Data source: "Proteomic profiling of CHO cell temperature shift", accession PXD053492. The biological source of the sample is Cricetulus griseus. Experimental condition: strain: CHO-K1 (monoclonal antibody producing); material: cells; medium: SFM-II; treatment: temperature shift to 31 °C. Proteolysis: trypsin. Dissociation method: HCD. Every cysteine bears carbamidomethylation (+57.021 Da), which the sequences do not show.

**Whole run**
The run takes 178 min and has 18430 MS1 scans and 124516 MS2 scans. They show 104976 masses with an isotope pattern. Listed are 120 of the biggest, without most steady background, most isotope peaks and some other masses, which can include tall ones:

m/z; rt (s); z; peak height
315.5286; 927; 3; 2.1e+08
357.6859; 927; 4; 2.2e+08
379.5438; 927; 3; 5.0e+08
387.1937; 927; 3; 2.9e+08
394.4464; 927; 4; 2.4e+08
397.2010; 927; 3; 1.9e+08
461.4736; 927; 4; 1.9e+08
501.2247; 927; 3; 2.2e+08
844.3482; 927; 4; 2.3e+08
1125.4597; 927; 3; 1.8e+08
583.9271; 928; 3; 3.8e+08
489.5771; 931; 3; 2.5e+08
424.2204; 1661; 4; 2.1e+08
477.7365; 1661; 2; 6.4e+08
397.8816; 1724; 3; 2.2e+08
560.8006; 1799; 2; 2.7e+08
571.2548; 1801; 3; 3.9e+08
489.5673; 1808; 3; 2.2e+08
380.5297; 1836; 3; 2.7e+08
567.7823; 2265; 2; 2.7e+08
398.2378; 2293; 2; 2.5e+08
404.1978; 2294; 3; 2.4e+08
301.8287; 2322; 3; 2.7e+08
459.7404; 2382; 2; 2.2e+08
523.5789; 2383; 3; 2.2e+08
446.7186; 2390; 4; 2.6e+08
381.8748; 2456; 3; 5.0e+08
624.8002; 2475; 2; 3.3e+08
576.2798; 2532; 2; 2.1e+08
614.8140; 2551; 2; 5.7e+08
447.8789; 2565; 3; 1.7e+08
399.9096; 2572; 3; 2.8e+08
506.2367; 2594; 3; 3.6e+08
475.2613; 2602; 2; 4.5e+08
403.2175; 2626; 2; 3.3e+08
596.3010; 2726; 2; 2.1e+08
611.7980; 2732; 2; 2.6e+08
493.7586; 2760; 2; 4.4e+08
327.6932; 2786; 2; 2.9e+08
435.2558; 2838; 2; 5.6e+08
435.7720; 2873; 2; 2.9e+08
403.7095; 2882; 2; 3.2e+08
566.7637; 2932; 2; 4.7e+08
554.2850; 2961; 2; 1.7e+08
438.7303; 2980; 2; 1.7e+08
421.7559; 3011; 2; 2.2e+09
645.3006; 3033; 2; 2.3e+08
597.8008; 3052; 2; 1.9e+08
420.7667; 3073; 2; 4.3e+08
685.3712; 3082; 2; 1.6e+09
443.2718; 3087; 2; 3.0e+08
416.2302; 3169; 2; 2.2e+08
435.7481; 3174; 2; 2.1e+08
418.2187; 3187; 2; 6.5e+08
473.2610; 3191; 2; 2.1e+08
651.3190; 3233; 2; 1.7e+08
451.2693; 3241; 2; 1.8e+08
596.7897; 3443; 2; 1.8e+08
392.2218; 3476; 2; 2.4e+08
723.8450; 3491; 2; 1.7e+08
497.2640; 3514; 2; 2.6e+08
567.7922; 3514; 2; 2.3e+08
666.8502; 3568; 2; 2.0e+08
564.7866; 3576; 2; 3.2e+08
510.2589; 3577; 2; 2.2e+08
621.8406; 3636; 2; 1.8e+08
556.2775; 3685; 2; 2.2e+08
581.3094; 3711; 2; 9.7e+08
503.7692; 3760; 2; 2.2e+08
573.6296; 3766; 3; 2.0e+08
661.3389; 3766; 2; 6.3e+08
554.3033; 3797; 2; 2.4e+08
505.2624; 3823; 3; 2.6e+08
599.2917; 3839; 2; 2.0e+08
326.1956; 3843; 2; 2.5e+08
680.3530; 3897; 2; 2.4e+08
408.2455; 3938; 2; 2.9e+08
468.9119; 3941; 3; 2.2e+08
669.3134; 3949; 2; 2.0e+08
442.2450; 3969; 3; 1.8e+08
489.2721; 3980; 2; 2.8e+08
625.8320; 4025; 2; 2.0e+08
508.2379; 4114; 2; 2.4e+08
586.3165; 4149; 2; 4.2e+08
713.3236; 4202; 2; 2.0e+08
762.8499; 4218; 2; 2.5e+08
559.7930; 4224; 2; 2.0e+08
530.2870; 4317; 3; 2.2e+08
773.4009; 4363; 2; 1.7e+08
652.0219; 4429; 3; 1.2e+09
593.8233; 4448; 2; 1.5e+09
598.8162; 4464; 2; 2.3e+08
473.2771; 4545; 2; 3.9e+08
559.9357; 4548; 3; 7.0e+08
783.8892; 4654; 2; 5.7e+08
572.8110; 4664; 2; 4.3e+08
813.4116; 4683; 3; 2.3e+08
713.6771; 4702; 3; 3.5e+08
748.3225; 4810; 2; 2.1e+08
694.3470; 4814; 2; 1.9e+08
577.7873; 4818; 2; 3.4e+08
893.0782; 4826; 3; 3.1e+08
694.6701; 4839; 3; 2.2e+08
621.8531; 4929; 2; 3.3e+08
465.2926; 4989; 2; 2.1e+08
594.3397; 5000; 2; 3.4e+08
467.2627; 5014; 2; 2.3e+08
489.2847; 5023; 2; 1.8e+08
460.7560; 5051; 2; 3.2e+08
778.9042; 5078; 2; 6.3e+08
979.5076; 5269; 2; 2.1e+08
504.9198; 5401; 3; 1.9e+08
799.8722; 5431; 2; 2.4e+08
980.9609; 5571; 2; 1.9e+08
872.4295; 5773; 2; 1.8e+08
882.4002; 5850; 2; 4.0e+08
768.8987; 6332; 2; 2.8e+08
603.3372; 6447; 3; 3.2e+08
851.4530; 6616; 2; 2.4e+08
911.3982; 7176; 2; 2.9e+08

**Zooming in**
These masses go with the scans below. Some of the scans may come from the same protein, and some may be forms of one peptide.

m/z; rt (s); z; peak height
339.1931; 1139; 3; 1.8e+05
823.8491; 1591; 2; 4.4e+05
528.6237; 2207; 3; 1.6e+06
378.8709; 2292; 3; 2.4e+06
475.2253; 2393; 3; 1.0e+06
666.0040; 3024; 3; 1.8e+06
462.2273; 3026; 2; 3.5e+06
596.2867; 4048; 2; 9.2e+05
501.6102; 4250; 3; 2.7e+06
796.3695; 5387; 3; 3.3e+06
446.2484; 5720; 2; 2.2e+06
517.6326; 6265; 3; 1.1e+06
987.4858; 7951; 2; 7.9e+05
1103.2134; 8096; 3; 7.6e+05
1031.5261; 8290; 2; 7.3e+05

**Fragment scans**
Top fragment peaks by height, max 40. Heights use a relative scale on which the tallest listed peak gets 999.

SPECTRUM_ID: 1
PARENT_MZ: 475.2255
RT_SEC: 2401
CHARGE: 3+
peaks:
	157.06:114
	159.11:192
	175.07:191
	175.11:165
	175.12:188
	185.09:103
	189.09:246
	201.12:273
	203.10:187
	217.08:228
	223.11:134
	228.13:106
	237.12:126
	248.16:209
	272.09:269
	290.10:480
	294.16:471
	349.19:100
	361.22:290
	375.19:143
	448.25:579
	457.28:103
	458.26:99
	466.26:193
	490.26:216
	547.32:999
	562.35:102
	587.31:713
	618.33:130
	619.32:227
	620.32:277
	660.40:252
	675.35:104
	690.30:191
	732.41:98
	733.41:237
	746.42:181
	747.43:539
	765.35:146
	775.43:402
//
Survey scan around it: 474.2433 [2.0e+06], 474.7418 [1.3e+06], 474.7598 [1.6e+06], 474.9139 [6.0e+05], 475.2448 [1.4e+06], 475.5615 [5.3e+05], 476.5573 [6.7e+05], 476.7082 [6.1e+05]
Putative peptide: TKDSEEFPESVR (prob. 0.90)
Annotation:
175.12 y1
237.12 y4-NH3++
294.16 y5++
361.22 y3
490.26 y4
587.31 y5
690.30 b6

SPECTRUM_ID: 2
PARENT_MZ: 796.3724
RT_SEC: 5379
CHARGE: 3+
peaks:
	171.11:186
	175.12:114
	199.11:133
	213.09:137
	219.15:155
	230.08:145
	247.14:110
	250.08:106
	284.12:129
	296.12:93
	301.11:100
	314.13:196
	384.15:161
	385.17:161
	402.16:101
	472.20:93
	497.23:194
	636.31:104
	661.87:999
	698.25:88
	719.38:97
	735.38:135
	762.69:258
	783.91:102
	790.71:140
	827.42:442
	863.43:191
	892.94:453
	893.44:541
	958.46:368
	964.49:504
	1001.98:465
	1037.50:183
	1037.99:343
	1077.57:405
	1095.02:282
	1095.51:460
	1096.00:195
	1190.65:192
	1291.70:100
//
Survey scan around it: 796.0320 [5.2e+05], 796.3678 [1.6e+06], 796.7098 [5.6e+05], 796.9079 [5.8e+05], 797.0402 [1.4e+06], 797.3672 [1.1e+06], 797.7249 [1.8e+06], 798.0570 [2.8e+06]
Putative peptide: TPDASMMSEDPISNLCRPPLR (prob. 0.99)
Annotation:
171.11 a2
175.12 y1
199.11 b2
213.09 internal-PD
284.12 internal-PDA
296.12 b3-H2O
314.13 b3
385.17 b4
472.20 b5
661.87 y11++
719.38 y12++
762.69 y20+++
783.91 y13++
827.42 y14++
892.94 y15++
893.44 y15++ 13C
958.46 y16++
1001.98 y17++
1037.50 y18++
1037.99 y18++ 13C
1095.02 y19++
1095.51 y19++ 13C
Likely also present: DNATLLTQVQTTMR, 2+, precursor 796.41. Ions: b2 230.08, b3 301.11, b4 402.16, y5 636.31, y6 735.38, y7 863.43, y8 964.49, y9 1077.57, y10 1190.65, y11 1291.70

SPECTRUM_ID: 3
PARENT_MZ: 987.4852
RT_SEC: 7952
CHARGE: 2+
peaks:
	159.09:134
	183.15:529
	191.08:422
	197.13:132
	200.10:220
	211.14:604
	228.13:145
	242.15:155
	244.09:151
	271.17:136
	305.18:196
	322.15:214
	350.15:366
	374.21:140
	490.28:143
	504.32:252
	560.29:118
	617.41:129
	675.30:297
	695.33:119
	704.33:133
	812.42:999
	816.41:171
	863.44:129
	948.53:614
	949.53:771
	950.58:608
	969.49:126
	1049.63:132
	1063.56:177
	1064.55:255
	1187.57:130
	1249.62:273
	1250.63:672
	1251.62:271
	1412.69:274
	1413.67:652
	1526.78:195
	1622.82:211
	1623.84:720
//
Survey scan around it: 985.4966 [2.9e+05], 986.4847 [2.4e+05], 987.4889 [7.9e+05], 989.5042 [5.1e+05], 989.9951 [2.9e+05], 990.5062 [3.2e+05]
Putative peptide: YWPLYGEDPITFAPFR selected as M+2 (prob. 0.90)
Annotation:
159.09 imm W
322.15 a2
350.15 b2
374.21 internal-PLY
490.28 y4
560.29 b4
675.30 internal-PLYGED
948.53 y8
949.53 y8 13C
1063.56 y9
1064.55 y9 13C
1249.62 y11
1250.63 y11 13C
1412.69 y12
1622.82 y14

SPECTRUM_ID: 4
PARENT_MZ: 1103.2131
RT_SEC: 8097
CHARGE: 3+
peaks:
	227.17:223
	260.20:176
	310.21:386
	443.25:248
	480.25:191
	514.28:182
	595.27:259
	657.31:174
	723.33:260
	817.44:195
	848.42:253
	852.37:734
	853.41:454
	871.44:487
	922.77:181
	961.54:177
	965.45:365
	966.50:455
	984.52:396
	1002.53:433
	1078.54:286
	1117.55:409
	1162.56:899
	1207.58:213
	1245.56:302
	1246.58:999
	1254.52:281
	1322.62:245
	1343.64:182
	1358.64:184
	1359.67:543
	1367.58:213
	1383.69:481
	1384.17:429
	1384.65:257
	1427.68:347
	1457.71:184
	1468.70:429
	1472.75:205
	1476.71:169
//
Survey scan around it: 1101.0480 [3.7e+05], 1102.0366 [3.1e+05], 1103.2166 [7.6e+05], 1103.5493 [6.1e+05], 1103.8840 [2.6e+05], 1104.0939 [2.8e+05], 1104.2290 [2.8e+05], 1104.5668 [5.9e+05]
Putative peptide: LTIIGEEDLPPGEVDQELIEDGQWEEILK (prob. 0.90)
Annotation:
227.17 internal-II
260.20 y2
310.21 b3-H2O
480.25 internal-PPGEV
595.27 internal-PPGEVD
817.44 y6
853.41 b8-H2O
871.44 b8
966.50 b9-H2O
984.52 b9
1002.53 y8
1117.55 y9
1162.56 y20++
1246.58 y10
1359.67 y11
1472.75 y12

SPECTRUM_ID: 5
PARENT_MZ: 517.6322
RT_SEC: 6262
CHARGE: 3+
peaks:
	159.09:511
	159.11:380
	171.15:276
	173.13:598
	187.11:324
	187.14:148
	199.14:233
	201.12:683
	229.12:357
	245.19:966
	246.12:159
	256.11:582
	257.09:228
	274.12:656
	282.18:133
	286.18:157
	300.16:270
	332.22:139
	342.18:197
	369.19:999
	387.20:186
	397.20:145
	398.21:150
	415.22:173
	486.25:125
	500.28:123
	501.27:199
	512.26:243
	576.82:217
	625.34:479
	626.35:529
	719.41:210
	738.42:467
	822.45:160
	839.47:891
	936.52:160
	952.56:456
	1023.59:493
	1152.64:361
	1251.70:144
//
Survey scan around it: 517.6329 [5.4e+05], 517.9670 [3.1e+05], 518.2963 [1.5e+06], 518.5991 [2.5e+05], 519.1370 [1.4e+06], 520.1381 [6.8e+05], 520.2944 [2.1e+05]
Putative peptide: ISVVEALTLLNNHK (prob. 0.99)
Annotation:
171.15 internal-VV-CO
173.13 a2
187.11 internal-SV
199.14 internal-VV
201.12 b2
229.12 internal-VE
282.18 b3-H2O
286.18 internal-SVV
300.16 internal-VEA
398.21 y3
415.22 internal-SVVE
512.26 y4
576.82 y10++
625.34 y5
626.35 y11++
719.41 y13++
738.42 y6
822.45 y7-NH3
839.47 y7
952.56 y8
1023.59 y9
1152.64 y10
1251.70 y11

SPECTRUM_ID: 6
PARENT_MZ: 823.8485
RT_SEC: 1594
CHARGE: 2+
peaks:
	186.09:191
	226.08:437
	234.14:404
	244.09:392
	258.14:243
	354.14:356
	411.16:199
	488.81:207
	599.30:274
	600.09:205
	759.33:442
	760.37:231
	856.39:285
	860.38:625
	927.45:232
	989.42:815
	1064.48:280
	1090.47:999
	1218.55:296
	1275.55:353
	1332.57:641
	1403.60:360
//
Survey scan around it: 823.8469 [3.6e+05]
Putative peptide: ENAGGQTETCTTYSK (prob. 0.99)
Annotation:
186.09 internal-NA
226.08 b2-H2O
234.14 y2
244.09 b2
354.14 b4-H2O
411.16 b5-H2O
599.30 y5
759.33 y6
860.38 y7
989.42 y8
1090.47 y9
1275.55 y11
1332.57 y12
1403.60 y13

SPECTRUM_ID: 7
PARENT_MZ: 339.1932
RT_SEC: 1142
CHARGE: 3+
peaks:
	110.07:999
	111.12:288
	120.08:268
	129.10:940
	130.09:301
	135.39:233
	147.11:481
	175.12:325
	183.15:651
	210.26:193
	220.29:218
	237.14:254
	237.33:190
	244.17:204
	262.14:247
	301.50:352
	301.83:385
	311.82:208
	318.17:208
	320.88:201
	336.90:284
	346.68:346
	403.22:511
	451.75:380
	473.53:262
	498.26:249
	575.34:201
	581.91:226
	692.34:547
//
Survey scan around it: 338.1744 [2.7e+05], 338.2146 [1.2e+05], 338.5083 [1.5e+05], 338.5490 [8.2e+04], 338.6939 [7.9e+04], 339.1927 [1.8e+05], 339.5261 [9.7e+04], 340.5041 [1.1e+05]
Putative peptide: LPIGHHVDK (prob. 0.99)
Annotation:
110.07 imm H
129.10 y1-H2O
130.09 y1-NH3
147.11 y1
183.15 a2
237.14 internal-HV
262.14 y2
301.50 y8+++
301.83 y8+++ 13C
318.17 y5++
346.68 y6++
403.22 y7++
451.75 y8++
498.26 y4
692.34 y6

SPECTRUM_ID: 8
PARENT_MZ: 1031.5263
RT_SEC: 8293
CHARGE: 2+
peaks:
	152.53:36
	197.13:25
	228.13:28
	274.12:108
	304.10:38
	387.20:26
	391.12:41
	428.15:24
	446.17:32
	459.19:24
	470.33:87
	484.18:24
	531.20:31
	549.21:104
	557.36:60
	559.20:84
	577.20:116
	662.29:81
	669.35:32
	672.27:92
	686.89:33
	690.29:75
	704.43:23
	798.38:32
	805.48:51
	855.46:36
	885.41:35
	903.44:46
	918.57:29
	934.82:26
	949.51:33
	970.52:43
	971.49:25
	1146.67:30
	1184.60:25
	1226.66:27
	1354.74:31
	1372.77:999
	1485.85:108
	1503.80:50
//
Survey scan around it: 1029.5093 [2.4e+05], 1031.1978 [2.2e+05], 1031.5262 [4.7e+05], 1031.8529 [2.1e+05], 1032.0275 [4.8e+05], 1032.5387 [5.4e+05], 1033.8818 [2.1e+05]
Putative peptide: MGDSWIPEDLLTFSPILK (prob. 0.99)
Annotation:
274.12 internal-SW
304.10 b3
387.20 internal-SWI
391.12 b4
446.17 internal-GDSW
470.33 y4
549.21 a5
557.36 y5
559.20 b5-H2O
577.20 b5
662.29 a6
669.35 internal-PEDLLT
672.27 b6-H2O
686.89 y12++
690.29 b6
704.43 y6
805.48 y7
918.57 y8
1146.67 y10
1354.74 y12-H2O
1372.77 y12
1485.85 y13

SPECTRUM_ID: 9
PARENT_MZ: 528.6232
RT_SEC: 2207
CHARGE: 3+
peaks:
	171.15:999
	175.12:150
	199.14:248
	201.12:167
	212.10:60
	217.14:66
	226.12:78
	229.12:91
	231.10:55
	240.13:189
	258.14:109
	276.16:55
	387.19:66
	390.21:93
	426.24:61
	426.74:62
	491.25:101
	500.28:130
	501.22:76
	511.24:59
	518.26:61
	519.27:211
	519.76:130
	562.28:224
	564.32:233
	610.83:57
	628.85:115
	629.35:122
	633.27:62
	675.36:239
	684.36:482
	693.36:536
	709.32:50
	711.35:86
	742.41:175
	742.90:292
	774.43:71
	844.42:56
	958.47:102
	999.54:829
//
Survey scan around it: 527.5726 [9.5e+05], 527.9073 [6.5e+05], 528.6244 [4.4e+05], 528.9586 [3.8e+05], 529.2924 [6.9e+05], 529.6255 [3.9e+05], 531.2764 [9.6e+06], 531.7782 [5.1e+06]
Putative peptide: VVEEKPQVIASQEK (prob. 0.99)
Annotation:
171.15 a2
199.14 b2
201.12 internal-VE-CO
226.12 internal-PQ
229.12 internal-VE
258.14 y2-H2O
276.16 y2
387.19 y3-NH3
491.25 y4
562.28 y5
564.32 y10++
628.85 y11++
629.35 y11++ 13C
675.36 y6
684.36 y12-H2O++
693.36 y12++
742.90 y13++
774.43 y7
999.54 y9

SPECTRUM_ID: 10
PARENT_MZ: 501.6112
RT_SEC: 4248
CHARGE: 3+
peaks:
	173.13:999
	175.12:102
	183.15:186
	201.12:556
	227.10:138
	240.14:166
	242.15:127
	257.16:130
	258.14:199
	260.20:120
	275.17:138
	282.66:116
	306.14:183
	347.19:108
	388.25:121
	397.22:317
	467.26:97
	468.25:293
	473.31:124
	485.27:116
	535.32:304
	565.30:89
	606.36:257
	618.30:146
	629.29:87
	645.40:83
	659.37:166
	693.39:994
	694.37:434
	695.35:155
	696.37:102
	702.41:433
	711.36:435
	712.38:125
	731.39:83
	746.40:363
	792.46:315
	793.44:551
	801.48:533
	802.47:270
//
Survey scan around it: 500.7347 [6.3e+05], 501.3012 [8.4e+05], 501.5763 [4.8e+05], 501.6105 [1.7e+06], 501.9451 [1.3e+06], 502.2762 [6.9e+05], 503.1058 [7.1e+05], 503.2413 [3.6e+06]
Putative peptide: QKIDPEVSAFLQK (prob. 0.99)
Annotation:
240.14 b2-NH3
257.16 b2
258.14 y2-NH3
275.17 y2
282.66 b5-H2O++
306.14 internal-SAF
347.19 b6-H2O++
388.25 y3
467.26 b4-H2O
468.25 b4-NH3
485.27 b4
535.32 y4
565.30 b5-NH3
606.36 y5
693.39 y6
711.36 b6
792.46 y7

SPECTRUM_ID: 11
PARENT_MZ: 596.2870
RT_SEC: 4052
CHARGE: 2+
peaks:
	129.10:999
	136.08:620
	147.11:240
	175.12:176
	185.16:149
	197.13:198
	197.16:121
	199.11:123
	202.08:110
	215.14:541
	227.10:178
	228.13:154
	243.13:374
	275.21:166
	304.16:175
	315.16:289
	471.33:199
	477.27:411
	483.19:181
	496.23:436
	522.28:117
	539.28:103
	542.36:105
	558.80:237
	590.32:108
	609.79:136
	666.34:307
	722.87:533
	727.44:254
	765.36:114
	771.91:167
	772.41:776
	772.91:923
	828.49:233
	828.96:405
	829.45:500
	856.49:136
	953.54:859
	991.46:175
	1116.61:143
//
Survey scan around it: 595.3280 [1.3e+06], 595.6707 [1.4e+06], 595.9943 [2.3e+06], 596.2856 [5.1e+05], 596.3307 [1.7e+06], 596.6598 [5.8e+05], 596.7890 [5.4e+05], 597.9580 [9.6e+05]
Putative peptide: LSPEMWTAEK (prob. 0.90)
Annotation:
129.10 y1-H2O
147.11 y1
496.23 y8++
765.36 y6
991.46 y8

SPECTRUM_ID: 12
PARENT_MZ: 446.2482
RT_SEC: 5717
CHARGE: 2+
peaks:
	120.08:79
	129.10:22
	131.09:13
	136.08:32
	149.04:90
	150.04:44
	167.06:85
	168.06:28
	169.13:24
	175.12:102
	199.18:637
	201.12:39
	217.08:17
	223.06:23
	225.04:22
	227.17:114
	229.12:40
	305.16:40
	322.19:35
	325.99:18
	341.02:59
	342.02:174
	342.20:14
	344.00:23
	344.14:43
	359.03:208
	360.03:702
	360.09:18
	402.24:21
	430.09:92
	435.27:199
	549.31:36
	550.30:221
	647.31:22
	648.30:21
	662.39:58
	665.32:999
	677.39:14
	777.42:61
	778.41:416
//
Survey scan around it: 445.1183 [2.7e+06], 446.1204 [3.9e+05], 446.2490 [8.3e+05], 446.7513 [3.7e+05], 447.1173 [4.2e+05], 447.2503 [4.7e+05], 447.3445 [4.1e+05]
Putative peptide: LLDDLFR (prob. 0.99)
Annotation:
120.08 imm F
175.12 y1
199.18 a2
201.12 internal-LD-CO
227.17 b2
229.12 internal-LD
305.16 y2-NH3
322.19 y2
342.20 b3
344.14 internal-LDD
435.27 y3
550.30 y4
647.31 y5-H2O
648.30 y5-NH3
665.32 y5
778.41 y6

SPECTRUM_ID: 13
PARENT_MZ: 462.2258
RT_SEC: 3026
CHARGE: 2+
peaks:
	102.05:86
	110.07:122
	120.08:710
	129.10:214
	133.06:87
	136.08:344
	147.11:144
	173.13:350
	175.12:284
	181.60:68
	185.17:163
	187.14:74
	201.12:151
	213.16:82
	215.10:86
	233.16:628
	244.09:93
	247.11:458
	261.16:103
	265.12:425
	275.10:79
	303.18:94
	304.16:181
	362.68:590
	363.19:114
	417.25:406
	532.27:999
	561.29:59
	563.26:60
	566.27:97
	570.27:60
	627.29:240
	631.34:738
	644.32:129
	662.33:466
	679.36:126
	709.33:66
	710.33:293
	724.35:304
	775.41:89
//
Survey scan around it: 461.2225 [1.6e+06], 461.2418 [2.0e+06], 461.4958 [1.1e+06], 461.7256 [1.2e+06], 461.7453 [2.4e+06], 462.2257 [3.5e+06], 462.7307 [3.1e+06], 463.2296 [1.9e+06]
Putative peptide: EYVDLER (prob. 0.99)
Annotation:
102.05 a1
136.08 imm Y
175.12 y1
265.12 a2
275.10 b2-H2O
304.16 y2
417.25 y3
532.27 y4
631.34 y5

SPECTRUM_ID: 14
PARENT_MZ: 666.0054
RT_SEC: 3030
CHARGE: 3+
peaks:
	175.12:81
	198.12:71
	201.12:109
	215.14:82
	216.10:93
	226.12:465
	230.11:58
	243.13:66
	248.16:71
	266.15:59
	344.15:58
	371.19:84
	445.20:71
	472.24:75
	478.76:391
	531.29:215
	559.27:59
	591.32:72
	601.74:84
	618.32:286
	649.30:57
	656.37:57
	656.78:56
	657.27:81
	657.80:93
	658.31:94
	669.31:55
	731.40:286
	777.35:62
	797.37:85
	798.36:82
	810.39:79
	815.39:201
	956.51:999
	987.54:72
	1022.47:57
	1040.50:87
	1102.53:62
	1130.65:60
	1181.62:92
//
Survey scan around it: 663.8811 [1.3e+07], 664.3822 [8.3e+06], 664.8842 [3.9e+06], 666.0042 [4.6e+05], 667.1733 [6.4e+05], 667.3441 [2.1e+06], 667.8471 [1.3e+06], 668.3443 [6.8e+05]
Putative peptide: LEQTSQQPQPQLSPATSR (prob. 0.99)
Annotation:
175.12 y1
198.12 internal-QP-CO
201.12 internal-LS
215.14 a2
216.10 internal-SQ
226.12 internal-QP
230.11 internal-QT
243.13 b2
266.15 y5++
371.19 b3
445.20 internal-QTSQ
472.24 b4
478.76 y9++
531.29 y5
559.27 b5
618.32 y6
669.31 b6-H2O
731.40 y7
797.37 b7-H2O
798.36 b7-NH3
815.39 b7
956.51 y9
1040.50 b9
1181.62 y11

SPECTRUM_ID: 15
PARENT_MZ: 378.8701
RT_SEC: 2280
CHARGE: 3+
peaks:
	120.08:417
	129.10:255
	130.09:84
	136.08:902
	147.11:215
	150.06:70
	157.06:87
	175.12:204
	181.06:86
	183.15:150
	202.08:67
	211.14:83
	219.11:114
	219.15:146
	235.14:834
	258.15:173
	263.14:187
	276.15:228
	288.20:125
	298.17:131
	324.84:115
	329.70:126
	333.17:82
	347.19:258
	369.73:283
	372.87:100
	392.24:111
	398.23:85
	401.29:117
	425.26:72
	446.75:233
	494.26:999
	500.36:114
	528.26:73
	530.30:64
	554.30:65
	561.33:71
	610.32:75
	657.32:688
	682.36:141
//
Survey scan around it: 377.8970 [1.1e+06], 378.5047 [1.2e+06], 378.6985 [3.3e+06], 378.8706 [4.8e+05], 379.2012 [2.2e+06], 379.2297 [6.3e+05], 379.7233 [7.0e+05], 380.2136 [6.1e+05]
Putative peptide: QNPLQEHLR (prob. 0.90)
Annotation:
175.12 y1
288.20 y2
298.17 y7+++
333.17 y5-NH3++
372.87 p-H2O+++
398.23 y6++
425.26 y3
446.75 y7++
554.30 y4
682.36 y5

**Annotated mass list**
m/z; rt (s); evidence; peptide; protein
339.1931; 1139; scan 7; LPIGHHVDK; Ndufaf4
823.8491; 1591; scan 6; ENAGGQTETCTTYSK; UPF0183 protein C16orf70-like (G3HZJ9)
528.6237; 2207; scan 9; VVEEKPQVIASQEK; Acin1
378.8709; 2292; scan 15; QNPLQEHLR; Commd4
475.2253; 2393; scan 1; TKDSEEFPESVR; Pggt1b
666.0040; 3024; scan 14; LEQTSQQPQPQLSPATSR; Tor1aip1
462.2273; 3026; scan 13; EYVDLER; UPF0183 protein C16orf70-like (G3HZJ9)
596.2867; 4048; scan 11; LSPEMWTAEK; Ndufaf4
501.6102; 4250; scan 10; QKIDPEVSAFLQK; Pmm1
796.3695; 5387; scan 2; TPDASMMSEDPISNLCRPPLR; Tor1aip1
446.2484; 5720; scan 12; LLDDLFR; Acin1
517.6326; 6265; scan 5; ISVVEALTLLNNHK; Ndufaf4
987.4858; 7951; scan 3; YWPLYGEDPITFAPFR selected as M+2; Ptpn12
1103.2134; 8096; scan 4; LTIIGEEDLPPGEVDQELIEDGQWEEILK; Bpnt1
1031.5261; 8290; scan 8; MGDSWIPEDLLTFSPILK; Cytochrome c oxidase assembly protein 15 (G3IBW2)

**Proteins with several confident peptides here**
- Scans 2 and 14: 2 peptides of Torsin-1A-interacting protein 1 (Tor1aip1, A0A9J7G567). These scans cover residues 130-147 and 178-198 of its 594 residues.
- Scans 5, 7 and 11: 3 peptides of NADH dehydrogenase [ubiquinone] 1 alpha subcomplex assembly factor 4 (Ndufaf4, A0A3L7I490). These scans cover residues 95-103 and 113-136 of its 174 residues.
- Scans 6 and 13: 2 peptides of UPF0183 protein C16orf70-like (I79_016505, G3HZJ9). These scans cover residues 29-35 and 534-548 of its 620 residues.
- Scans 9 and 12: 2 peptides of Apoptotic chromatin condensation inducer in the nucleus (Acin1, A0A9J7F2V6). These scans cover residues 321-334 and 1211-1217 of its 1340 residues.